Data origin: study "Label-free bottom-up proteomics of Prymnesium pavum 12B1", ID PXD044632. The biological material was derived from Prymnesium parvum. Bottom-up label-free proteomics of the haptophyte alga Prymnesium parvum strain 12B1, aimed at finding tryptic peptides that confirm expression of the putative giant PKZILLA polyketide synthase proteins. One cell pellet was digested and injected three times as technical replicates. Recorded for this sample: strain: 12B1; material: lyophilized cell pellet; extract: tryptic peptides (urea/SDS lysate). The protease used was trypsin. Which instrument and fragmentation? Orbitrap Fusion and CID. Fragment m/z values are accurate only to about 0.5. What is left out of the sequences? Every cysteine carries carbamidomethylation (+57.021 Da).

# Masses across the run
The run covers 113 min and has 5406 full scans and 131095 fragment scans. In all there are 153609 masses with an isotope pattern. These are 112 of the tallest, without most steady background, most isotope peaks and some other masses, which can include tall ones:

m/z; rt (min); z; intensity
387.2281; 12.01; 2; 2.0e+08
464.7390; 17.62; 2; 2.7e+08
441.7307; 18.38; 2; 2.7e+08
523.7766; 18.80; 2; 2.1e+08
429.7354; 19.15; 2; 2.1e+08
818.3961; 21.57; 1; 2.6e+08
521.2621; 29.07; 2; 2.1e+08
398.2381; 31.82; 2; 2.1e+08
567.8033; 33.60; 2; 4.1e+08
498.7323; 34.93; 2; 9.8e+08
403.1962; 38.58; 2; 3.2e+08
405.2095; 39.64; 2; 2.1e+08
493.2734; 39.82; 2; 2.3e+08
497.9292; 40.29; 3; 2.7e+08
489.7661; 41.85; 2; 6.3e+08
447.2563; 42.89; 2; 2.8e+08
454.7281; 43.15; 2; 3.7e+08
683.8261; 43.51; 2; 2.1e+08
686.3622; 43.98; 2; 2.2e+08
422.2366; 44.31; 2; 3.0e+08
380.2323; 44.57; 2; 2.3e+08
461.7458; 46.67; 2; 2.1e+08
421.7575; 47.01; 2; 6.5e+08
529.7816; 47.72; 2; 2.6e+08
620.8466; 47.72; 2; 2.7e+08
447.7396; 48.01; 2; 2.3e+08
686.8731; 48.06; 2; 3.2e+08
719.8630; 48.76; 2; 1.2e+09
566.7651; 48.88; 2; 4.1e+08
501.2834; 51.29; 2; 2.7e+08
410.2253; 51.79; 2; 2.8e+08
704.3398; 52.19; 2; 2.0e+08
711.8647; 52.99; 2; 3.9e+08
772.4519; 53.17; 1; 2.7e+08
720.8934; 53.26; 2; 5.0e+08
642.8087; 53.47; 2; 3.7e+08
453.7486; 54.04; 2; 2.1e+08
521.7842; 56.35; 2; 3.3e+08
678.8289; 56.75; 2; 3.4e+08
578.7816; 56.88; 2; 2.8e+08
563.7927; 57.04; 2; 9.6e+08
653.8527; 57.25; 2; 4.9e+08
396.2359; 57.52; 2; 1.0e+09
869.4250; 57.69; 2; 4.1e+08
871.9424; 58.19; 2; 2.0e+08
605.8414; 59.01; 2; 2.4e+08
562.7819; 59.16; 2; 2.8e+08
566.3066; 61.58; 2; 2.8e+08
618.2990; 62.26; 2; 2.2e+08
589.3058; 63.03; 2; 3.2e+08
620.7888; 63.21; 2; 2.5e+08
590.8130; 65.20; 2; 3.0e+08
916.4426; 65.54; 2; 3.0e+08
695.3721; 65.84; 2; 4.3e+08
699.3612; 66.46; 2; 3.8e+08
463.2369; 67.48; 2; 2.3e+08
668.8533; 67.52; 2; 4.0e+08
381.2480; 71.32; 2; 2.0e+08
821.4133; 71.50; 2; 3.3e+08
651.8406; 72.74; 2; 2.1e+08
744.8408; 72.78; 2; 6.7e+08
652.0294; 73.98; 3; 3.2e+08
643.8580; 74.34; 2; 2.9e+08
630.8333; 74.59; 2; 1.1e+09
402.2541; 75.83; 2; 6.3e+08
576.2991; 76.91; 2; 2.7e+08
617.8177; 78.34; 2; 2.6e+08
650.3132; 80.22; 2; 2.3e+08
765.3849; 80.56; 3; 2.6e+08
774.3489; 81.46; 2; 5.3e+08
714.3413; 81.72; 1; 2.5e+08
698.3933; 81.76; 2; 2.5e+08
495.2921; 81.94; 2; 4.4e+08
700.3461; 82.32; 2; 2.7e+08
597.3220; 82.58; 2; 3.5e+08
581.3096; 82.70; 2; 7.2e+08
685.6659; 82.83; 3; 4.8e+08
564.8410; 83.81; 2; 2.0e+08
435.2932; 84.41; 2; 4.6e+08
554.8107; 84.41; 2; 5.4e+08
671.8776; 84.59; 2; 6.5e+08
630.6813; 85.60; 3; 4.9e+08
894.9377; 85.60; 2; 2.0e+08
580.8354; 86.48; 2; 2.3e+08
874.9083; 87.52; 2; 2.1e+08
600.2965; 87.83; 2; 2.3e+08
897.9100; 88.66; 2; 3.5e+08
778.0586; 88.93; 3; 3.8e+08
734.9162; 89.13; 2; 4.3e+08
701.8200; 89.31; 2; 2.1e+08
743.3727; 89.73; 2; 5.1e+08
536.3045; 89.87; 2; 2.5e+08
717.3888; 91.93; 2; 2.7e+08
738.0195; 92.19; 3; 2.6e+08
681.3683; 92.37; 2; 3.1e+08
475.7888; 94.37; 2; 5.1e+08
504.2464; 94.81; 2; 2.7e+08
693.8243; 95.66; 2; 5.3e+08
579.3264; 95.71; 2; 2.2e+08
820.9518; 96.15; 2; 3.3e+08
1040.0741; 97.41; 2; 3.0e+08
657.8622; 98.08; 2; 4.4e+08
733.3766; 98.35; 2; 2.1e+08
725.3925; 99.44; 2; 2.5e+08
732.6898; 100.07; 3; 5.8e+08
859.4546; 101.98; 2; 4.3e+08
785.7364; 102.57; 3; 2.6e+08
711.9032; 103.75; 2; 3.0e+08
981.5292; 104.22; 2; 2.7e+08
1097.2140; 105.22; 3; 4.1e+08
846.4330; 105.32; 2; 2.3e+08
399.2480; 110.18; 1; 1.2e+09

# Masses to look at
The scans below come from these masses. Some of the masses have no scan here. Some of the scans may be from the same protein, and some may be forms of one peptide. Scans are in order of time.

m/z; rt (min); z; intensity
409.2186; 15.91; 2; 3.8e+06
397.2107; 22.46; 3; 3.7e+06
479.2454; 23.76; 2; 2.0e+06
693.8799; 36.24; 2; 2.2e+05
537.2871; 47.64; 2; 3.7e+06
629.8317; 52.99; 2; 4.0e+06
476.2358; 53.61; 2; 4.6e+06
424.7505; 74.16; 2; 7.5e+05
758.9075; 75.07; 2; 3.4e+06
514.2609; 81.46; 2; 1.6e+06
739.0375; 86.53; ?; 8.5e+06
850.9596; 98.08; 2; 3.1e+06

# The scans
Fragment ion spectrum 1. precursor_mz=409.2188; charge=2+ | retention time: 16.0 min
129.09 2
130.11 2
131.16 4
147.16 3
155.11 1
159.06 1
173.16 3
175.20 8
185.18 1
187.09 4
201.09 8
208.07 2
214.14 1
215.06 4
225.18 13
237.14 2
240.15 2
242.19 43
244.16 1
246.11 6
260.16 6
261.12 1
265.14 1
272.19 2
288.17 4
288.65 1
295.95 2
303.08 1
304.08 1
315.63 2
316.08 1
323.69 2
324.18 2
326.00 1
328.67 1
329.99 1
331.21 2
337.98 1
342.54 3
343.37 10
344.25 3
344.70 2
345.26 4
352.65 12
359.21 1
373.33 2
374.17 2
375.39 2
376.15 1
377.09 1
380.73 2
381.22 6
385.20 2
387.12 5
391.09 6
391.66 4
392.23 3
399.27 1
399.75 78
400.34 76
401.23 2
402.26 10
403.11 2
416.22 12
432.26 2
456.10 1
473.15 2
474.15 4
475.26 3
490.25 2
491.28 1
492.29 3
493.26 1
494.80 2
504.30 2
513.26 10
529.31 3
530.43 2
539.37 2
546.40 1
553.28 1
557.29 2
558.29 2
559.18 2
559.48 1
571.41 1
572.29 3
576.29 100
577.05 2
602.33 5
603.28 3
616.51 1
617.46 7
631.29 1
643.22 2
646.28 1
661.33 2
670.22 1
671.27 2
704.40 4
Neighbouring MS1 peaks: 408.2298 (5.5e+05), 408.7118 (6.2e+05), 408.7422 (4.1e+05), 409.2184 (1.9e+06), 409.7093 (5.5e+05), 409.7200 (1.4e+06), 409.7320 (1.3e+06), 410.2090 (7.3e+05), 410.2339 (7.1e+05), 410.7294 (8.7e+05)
What each peak is: 175.20 y1 +R, 246.11 y2 +A, 345.26 y3 +V, 416.22 y4 +A, 576.29 y5 +C, 704.40 y6 +Q, 352.65 y6^2+, 242.19 b2 +IQ, 402.26 b3 +C, 572.29 b5 +AV, 225.18 b2-NH3, 385.20 b3-NH3, 399.75 p-H2O^2+, 403.11 b3 iso1
Best match: IQCAVAR [high]

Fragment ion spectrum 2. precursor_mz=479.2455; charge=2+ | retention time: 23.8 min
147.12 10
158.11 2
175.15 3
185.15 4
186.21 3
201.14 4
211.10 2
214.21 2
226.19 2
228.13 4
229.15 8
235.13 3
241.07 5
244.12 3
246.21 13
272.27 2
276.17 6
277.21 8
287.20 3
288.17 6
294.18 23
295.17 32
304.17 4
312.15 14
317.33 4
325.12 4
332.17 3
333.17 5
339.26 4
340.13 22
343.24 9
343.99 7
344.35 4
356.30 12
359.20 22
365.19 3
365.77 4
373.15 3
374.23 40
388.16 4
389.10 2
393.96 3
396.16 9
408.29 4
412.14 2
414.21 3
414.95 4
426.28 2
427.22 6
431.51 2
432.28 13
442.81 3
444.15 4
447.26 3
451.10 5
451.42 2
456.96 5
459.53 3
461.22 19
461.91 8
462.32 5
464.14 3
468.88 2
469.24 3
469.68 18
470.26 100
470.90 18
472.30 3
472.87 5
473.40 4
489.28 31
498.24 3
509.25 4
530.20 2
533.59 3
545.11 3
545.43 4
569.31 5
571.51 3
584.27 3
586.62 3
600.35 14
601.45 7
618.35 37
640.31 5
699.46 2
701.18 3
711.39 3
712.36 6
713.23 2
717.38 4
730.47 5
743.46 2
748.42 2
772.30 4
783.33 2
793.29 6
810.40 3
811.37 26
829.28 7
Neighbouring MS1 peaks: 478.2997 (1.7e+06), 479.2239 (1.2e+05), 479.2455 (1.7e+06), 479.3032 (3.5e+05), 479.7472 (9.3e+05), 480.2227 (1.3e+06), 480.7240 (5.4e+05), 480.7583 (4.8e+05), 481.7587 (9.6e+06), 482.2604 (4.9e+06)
What each peak is: no assignments
Best match: no confident match

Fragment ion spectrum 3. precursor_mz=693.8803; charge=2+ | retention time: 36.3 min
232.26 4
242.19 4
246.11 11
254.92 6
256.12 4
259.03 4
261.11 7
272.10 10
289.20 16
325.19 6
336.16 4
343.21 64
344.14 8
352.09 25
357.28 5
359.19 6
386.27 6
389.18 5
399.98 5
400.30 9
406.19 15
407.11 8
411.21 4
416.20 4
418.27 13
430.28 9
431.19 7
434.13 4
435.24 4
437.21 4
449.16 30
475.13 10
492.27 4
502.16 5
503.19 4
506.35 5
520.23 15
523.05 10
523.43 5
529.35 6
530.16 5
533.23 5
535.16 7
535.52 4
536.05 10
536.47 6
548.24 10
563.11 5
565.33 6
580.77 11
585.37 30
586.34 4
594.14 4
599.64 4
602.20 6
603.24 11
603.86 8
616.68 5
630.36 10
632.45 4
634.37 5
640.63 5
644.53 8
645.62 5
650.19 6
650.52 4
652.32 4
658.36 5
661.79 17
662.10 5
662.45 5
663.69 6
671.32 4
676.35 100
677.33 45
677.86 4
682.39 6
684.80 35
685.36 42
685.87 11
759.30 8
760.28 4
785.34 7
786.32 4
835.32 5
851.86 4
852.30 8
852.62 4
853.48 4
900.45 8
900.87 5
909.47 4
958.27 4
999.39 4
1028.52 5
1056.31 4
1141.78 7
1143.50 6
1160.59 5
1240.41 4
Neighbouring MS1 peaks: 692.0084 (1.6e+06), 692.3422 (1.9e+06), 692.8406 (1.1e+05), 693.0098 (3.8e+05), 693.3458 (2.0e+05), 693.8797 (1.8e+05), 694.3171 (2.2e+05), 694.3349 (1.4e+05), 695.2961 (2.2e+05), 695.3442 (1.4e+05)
What each peak is: 246.11 y2 +VK, 359.19 y3 +L, 430.28 y4 +A, 900.45 y8, 1028.52 b10, 685.36 p-H2O^2+
Best match: KDGSVVQQDALVK [fairly high]

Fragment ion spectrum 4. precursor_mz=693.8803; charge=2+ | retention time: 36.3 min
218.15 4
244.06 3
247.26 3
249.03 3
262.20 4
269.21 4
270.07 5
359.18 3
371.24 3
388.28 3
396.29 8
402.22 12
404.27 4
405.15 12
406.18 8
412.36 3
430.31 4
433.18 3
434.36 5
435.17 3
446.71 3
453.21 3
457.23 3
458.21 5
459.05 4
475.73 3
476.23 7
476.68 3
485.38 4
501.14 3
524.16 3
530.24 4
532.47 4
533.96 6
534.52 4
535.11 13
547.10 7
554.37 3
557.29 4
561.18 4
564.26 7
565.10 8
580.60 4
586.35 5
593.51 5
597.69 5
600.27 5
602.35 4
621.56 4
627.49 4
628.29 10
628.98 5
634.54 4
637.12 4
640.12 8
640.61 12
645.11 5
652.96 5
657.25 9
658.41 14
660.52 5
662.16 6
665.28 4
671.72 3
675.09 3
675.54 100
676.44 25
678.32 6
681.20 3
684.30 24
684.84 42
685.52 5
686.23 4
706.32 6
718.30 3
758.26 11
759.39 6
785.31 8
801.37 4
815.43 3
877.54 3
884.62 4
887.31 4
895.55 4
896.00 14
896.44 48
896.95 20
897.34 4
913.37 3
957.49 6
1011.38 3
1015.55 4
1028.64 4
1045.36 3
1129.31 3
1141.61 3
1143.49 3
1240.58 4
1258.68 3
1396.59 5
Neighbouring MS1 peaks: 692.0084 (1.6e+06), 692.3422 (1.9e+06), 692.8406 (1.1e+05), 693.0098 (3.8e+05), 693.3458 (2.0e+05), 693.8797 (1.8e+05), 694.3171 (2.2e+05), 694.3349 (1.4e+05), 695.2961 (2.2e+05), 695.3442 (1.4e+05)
The same precursor as scan 3 and at about the same time. The peaks in common include scan 3's b10, y3 and y4.
What each peak is: 359.18 y3 +LVK, 430.31 y4 +A, 801.37 y7 +QQD, 1258.68 y12, 244.06 b2 +KD, 388.28 b4 +GS, 586.35 b6 +VV, 957.49 b9 +QQD, 1028.64 b10 +A, 1141.61 b11 +L, 535.11 y10-H2O^2+, 371.24 b4-NH3, 1011.38 b10-NH3, 684.84 p-H2O^2+
Best match: KDGSVVQQDALVK [fairly high]

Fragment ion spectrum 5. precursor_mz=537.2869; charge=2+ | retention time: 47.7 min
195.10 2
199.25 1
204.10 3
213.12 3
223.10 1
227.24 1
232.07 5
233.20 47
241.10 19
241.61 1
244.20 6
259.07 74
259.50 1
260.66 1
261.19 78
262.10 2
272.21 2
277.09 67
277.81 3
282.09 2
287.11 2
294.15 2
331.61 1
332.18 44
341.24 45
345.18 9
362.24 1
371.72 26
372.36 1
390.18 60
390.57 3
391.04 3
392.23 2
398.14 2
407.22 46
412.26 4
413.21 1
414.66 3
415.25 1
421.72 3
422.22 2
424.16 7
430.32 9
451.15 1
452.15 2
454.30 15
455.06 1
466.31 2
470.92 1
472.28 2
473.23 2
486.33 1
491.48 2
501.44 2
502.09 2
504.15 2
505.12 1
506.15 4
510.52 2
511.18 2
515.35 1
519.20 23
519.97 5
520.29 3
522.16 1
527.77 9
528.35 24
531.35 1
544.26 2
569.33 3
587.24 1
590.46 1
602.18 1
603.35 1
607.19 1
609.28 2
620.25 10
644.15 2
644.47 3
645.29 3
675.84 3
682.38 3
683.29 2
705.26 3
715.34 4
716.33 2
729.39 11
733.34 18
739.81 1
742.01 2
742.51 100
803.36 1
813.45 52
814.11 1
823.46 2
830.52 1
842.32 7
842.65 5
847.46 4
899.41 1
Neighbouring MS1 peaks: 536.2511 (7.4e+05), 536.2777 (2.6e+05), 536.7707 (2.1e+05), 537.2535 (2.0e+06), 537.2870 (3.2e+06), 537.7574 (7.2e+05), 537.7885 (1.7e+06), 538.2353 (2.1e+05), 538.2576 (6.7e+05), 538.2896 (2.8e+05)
What each peak is: 430.32 y4, 742.51 y7 +PTN, 371.72 y7^2+, 813.45 y8 +A, 407.22 y8^2+, 261.19 b2 +FL, 332.18 b3 +A, 644.47 b6 +PTN, 233.20 a2, 528.35 p-H2O^2+
Best match: FLAPTNPASR [high]

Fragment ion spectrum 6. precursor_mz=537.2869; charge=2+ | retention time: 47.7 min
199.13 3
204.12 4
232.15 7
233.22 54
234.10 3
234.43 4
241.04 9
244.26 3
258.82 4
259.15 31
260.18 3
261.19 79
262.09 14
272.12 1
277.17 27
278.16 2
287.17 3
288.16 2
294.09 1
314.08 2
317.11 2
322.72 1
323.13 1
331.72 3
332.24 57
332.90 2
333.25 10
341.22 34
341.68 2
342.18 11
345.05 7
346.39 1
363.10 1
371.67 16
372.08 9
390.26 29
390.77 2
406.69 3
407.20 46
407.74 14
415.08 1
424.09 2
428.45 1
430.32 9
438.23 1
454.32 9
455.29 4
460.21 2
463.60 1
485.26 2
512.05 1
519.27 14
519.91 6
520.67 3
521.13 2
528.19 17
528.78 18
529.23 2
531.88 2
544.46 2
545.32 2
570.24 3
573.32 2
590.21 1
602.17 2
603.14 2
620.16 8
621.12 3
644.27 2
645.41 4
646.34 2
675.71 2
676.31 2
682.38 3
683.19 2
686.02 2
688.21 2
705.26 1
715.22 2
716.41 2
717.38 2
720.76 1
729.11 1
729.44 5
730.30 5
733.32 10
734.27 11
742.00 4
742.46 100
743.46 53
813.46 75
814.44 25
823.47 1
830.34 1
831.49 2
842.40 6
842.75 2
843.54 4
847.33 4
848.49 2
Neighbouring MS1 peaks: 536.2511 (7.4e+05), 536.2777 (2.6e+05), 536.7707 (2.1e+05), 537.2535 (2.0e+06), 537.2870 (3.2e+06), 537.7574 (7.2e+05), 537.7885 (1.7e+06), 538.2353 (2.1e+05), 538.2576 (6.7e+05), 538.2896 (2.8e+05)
The same precursor as scan 5 and at about the same time. Shared peaks include scan 5's b2, b3, y4, y7, y7^2+, y8 and y8^2+.
What each peak is: 333.25 y3 +ASR, 430.32 y4 +P, 645.41 y6 +TN, 742.46 y7 +P, 371.67 y7^2+, 813.46 y8 +A, 407.20 y8^2+, 261.19 b2 +FL, 332.24 b3 +A, 233.22 a2, 528.19 p-H2O^2+, 646.34 y6 iso1, 743.46 y7 iso1, 814.44 y8 iso1
Best match: FLAPTNPASR [high]

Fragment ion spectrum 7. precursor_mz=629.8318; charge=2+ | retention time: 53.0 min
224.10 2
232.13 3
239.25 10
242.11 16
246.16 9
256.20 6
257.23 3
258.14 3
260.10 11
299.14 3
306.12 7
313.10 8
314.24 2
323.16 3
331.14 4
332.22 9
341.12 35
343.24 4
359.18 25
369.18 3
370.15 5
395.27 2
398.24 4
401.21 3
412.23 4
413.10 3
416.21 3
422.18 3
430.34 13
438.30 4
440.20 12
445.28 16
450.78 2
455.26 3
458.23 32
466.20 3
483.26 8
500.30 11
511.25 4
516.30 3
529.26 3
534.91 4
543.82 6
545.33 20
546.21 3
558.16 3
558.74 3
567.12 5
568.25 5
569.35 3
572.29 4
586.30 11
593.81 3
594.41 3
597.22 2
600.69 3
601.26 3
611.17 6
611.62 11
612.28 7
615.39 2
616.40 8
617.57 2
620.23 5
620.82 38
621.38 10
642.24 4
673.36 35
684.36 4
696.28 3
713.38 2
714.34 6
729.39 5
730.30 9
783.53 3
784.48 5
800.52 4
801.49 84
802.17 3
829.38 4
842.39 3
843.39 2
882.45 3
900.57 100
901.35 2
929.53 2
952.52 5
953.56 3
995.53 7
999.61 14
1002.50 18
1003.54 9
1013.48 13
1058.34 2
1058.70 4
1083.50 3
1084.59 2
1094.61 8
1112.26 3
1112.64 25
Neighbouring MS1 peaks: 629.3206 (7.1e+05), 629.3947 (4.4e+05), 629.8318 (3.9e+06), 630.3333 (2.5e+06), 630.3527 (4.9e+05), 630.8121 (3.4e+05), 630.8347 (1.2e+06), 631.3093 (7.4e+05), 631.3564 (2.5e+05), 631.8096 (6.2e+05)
Relative to scan 3, this peptide measures about 128.10 Da lighter. Shared peaks include scan 3's y2, y4 and y8.
What each peak is: 246.16 y2 +VK, 430.34 y4 +AL, 545.33 y5 +D, 673.36 y6 +Q, 801.49 y7 +Q, 900.57 y8 +V, 999.61 y9 +V, 500.30 y9^2+, 260.10 b3 +DGS, 359.18 b4 +V, 458.23 b5 +V, 586.30 b6 +Q, 714.34 b7 +Q, 829.38 b8 +D, 1013.48 b10 +AL, 1112.64 b11 +V, 783.53 y7-H2O, 784.48 y7-NH3, 242.11 b3-H2O, 341.12 b4-H2O, 440.20 b5-H2O, 568.25 b6-H2O, 696.28 b7-H2O, 995.53 b10-H2O, 1094.61 b11-H2O, 232.13 a3, 331.14 a4, 620.82 p-H2O^2+, 546.21 y5 iso1
Best match: DGSVVQQDALVK [high]

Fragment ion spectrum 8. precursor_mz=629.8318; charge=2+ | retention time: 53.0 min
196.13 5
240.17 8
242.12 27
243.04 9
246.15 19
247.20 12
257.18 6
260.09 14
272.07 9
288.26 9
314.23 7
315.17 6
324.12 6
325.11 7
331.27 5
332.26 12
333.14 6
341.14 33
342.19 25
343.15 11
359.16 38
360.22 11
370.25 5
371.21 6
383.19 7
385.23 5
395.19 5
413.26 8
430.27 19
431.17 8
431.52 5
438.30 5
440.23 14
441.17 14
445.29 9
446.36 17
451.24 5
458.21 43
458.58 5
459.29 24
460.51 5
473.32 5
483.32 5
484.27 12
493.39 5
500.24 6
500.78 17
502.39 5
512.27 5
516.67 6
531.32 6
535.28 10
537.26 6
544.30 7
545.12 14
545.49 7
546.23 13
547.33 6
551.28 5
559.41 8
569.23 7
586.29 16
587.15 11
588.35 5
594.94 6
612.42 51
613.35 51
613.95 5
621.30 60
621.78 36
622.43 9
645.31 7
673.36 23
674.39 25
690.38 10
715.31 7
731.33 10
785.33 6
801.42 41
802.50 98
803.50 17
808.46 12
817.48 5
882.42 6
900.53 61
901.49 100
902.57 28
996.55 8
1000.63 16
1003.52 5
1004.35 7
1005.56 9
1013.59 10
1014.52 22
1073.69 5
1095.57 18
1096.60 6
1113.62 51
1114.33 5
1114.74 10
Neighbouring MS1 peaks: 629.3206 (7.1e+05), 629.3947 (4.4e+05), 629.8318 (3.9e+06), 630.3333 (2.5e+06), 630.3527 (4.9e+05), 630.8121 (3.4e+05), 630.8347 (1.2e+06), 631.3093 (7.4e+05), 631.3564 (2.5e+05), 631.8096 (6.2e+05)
Same precursor as scan 7 and at about the same time. Recurring here: scan 7's b6, b10, y2, y4, y6, y7, y8 and y9^2+.
What each peak is: 246.15 y2 +VK, 430.27 y4 +AL, 673.36 y6 +QD, 801.42 y7 +Q, 900.53 y8 +V, 500.24 y9^2+ +V, 260.09 b3 +DGS, 458.21 b5 +VV, 586.29 b6 +Q, 1013.59 b10, 413.26 y4-NH3, 242.12 b3-H2O, 440.23 b5-H2O, 569.23 b6-NH3, 1095.57 b11-NH3, 341.14 b4-H2O or y3-H2O, 359.16 b4 or y3, 621.30 p-H2O^2+, 621.78 p-NH3^2+, 1096.60 b11-NH3 iso1
Best match: DGSVVQQDALVK [high]

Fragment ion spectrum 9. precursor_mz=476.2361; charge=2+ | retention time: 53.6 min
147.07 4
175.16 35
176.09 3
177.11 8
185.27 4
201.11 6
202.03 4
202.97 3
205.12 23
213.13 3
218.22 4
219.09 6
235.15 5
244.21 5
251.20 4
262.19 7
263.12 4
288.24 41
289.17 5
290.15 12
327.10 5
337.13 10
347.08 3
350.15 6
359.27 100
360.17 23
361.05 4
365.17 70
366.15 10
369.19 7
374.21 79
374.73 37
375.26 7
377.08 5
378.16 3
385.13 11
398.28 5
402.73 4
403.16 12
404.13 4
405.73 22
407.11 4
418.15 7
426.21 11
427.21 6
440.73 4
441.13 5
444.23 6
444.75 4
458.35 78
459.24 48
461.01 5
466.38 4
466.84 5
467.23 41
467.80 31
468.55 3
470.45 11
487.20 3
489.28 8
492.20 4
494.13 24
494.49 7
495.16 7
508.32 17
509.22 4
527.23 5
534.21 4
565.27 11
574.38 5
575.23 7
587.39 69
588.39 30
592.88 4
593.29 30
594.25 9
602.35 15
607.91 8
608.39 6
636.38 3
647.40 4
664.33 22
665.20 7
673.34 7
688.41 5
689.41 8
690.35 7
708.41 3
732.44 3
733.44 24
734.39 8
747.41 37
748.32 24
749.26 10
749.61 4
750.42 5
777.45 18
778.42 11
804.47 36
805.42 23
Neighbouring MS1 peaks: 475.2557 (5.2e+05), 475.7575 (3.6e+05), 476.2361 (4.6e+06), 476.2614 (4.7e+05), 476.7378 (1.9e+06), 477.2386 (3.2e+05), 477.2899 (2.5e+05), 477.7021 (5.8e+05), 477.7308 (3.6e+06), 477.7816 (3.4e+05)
What each peak is: 175.16 y1 +R, 288.24 y2 +L, 359.27 y3 +A, 458.35 y4 +V, 587.39 y5 +E, 747.41 y6 +C, 374.21 y6^2+, 804.47 y7 +G, 205.12 b2 +FG, 365.17 b3 +C, 494.13 b4 +E, 593.29 b5 +V, 664.33 b6 +A, 777.45 b7 +L, 347.08 b3-H2O, 575.23 b5-H2O, 177.11 a2, 337.13 a3, 565.27 a5, 467.23 p-H2O^2+, 360.17 y3 iso1, 366.15 b3 iso1, 588.39 y5 iso1, 594.25 b5 iso1, 665.20 b6 iso1, 778.42 b7 iso1, 805.42 y7 iso1
Best match: FGCEVALR [high]

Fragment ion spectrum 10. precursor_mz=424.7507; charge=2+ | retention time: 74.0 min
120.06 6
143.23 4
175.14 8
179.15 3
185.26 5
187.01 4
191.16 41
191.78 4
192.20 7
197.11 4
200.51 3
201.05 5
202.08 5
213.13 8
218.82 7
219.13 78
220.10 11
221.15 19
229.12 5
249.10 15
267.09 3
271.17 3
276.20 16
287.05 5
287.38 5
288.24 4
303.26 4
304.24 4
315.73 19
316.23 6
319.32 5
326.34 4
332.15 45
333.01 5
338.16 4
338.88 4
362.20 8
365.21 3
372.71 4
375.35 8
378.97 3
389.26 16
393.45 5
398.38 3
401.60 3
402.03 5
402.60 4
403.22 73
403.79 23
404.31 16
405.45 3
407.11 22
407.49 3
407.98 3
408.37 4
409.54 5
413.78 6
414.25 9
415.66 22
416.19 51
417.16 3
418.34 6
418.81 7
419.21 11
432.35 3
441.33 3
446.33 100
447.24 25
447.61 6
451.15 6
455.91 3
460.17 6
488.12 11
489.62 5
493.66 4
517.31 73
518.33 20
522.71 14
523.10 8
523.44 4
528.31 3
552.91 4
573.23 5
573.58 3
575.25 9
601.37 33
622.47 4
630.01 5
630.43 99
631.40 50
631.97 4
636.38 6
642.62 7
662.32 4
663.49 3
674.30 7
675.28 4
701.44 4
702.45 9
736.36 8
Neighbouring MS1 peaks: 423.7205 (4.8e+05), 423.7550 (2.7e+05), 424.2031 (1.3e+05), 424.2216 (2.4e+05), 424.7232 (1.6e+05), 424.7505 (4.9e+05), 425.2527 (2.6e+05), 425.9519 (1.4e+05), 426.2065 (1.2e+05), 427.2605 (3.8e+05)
What each peak is: 175.14 y1 +R, 276.20 y2 +T, 389.26 y3 +L, 446.33 y4 +G, 517.31 y5 +A, 630.43 y6 +L, 315.73 y6^2+, 701.44 y7 +A, 219.13 b2 +FA, 332.15 b3 +L, 403.22 b4 +A, 460.17 b5 +G, 674.30 b7 +LT, 191.16 a2, 416.19 p-H2O^2+, 447.24 y4 iso1, 518.33 y5 iso1, 631.40 y6 iso1, 675.28 b7 iso1
Best match: FALAGLTR [high]

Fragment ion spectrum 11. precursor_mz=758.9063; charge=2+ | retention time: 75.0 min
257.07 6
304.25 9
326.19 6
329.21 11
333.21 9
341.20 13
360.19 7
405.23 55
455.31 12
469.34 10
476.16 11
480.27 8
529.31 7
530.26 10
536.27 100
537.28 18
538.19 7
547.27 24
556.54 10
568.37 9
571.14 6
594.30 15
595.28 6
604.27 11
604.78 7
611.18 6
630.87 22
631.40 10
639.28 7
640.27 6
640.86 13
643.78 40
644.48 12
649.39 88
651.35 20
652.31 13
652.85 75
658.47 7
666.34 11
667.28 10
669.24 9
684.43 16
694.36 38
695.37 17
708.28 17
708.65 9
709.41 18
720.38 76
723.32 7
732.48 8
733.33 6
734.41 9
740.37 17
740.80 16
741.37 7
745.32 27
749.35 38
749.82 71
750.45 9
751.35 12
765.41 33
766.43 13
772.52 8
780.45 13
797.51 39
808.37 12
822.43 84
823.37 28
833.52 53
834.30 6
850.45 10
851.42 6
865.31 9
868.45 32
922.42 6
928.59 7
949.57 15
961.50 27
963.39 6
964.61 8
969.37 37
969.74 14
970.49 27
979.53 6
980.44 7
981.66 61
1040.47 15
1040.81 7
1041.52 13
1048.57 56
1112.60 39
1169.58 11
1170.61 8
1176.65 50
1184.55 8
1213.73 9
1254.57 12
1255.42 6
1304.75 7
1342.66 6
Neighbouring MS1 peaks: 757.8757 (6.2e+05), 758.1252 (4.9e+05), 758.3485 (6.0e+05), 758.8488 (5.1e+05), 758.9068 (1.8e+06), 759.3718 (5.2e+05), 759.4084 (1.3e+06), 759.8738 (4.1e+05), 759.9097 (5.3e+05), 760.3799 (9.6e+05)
What each peak is: 304.25 y2 +ER, 405.23 y3 +T, 536.27 y4 +M, 649.39 y5 +L, 720.38 y6 +A, 833.52 y7 +I, 961.50 y8 +Q, 1048.57 y9 +S, 1176.65 y10 +Q, 1304.75 y11 +Q, 652.85 y11^2+, 709.41 y12^2+ +L, 341.20 b3 +VLQ, 469.34 b4 +Q, 684.43 b6 +SQ, 797.51 b7 +I, 868.45 b8 +A, 981.66 b9 +L, 1112.60 b10 +M, 1213.73 b11 +T, 1342.66 b12 +E, 666.34 b6-H2O, 780.45 b7-NH3, 850.45 b8-H2O, 964.61 b9-NH3, 749.82 p-H2O^2+, 537.28 y4 iso1
Best match: VLQQSQIALMTER [high]

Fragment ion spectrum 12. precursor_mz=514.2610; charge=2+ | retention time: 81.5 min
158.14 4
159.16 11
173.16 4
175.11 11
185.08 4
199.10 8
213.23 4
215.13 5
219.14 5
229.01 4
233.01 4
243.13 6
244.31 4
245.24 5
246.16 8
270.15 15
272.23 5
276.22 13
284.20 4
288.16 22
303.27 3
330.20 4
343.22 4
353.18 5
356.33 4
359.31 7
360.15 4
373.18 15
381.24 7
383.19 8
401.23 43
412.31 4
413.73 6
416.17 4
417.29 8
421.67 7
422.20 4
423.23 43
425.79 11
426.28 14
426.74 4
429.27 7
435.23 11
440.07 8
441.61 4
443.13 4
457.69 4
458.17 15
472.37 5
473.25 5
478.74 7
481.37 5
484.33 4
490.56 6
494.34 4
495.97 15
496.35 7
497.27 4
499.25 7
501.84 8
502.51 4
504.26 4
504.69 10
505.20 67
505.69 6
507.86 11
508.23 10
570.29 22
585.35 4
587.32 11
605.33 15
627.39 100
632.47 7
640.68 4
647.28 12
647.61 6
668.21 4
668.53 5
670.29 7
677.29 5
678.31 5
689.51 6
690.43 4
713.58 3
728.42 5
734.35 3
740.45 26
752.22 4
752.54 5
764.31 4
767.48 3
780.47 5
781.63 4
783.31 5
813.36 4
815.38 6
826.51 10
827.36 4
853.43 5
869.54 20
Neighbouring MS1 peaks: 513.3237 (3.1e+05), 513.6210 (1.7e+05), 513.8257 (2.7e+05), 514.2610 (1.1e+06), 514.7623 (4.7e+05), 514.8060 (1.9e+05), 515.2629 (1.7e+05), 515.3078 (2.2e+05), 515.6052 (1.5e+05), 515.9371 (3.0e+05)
What each peak is: 175.11 y1 +R, 276.22 y2 +T, 423.23 y3 +F, 570.29 y4 +F, 627.39 y5 +G, 740.45 y6 +L, 869.54 y7 +E, 435.23 y7^2+, 159.16 b2 +AS, 288.16 b3 +E, 401.23 b4 +L, 458.17 b5 +G, 605.33 b6 +F, 853.43 b8 +FT, 158.14 y1-NH3, 426.28 y7-H2O^2+, 270.15 b3-H2O, 383.19 b4-H2O, 587.32 b6-H2O, 734.35 b7-H2O, 505.20 p-H2O^2+
Best match: ASELGFFTR [high]

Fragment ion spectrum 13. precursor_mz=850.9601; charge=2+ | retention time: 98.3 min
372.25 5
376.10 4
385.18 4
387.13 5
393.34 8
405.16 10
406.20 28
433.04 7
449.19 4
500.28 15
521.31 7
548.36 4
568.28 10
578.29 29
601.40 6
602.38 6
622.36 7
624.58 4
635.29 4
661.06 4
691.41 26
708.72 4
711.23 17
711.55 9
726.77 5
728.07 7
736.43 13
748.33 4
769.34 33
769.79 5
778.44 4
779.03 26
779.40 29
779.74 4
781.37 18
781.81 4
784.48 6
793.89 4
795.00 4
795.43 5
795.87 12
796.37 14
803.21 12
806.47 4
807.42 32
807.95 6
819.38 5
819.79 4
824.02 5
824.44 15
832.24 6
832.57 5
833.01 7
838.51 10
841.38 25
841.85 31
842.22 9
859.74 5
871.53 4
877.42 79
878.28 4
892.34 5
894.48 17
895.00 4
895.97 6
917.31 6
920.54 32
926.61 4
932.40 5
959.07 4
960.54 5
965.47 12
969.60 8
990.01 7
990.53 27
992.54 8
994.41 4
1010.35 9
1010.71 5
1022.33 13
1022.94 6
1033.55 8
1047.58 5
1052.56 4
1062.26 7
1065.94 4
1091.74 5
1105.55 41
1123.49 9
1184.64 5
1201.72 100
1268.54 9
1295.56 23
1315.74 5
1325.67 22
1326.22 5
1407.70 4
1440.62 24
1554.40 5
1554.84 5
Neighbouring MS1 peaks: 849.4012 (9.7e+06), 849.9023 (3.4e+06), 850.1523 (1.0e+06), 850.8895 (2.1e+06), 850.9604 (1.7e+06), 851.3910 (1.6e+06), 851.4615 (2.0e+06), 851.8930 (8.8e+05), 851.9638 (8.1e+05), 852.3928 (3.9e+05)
What each peak is: 521.31 y4, 622.36 y5 +T, 736.43 y6 +N, 807.42 y7 +A, 920.54 y8 +L, 1033.55 y9 +L, 1201.72 y11 +PA, 601.40 y11^2+, 372.25 b3 +LEE, 500.28 b4 +Q, 781.37 b7 +PAL, 894.48 b8 +L, 965.47 b9 +A, 1554.84 b14, 1184.64 y11-NH3, 877.42 b8-NH3, 841.85 p-H2O^2+, 878.28 b8-NH3 iso1
Best match: LEEQPALLANTNFLK [high]

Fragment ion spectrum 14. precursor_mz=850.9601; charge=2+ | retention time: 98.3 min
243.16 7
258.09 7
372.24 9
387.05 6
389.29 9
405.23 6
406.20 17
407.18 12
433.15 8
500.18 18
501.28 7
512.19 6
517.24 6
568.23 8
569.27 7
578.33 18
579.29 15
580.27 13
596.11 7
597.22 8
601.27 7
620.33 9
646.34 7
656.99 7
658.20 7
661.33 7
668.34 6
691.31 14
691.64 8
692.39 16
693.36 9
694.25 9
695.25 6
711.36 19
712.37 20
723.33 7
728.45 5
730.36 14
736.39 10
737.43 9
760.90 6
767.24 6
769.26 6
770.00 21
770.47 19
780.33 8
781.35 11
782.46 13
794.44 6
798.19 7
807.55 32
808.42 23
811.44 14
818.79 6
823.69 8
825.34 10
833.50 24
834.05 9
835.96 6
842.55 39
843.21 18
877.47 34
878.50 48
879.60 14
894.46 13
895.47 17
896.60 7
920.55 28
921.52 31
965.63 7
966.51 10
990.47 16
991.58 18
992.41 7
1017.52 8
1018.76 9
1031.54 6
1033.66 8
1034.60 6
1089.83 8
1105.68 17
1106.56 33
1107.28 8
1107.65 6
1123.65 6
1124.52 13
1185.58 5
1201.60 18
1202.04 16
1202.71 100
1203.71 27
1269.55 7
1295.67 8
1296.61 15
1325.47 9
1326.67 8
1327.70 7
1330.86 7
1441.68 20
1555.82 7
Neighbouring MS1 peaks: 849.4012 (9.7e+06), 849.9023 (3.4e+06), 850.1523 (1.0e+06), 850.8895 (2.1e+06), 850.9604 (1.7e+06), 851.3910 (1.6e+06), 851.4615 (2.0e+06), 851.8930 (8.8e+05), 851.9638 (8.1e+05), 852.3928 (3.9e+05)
Same precursor as scan 13 and at about the same time. Shared peaks include scan 13's b8, b9, y6, y7, y8, y9, y11 and y11^2+.
What each peak is: 736.39 y6, 807.55 y7 +A, 920.55 y8 +L, 1033.66 y9 +L, 517.24 y9^2+, 1201.60 y11 +PA, 601.27 y11^2+, 794.44 y14^2+ +EEQ, 372.24 b3 +LEE, 500.18 b4 +Q, 597.22 b5 +P, 668.34 b6 +A, 781.35 b7 +L, 894.46 b8 +L, 965.63 b9 +A, 1441.68 b13, 389.29 y3-H2O, 877.47 b8-NH3, 501.28 b4 iso1, 1034.60 y9 iso1
Best match: LEEQPALLANTNFLK [high]

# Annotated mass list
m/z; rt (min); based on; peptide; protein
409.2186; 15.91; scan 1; IQCAVAR; PCI domain-containing protein (A0AB34JKR1)
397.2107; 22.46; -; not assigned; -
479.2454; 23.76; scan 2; not assigned; -
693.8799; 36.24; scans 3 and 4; KDGSVVQQDALVK; Uncharacterized protein (A0AB34IXJ8)
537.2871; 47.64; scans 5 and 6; FLAPTNPASR; Uncharacterized protein (A0AB34IXJ8)
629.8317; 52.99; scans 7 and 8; DGSVVQQDALVK; Uncharacterized protein (A0AB34IXJ8)
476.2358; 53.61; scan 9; FGCEVALR; Uncharacterized protein (A0AB34IXJ8)
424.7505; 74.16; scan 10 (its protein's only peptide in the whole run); FALAGLTR; Ketoreductase domain-containing protein (A0AB34JZY0) (rests on one peptide)
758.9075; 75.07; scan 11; VLQQSQIALMTER; PCI domain-containing protein (A0AB34JKR1)
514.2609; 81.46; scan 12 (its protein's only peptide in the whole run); ASELGFFTR; DUF2834 domain-containing protein (A0AB34JE64) (rests on one peptide)
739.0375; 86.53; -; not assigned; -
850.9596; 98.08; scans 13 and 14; LEEQPALLANTNFLK; PCI domain-containing protein (A0AB34JKR1)

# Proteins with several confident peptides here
- Scans 1, 11, 13 and 14: 3 peptides of PCI domain-containing protein (AB1Y20_021161, A0AB34JKR1). These scans cover residues 83-89, 265-279 and 353-365 of its 388 residues.
- Scans 3, 4, 5, 6, 7, 8 and 9: 4 peptides of Uncharacterized protein (AB1Y20_004801, A0AB34IXJ8). These scans cover residues 108-125 and 310-322 of its 352 residues.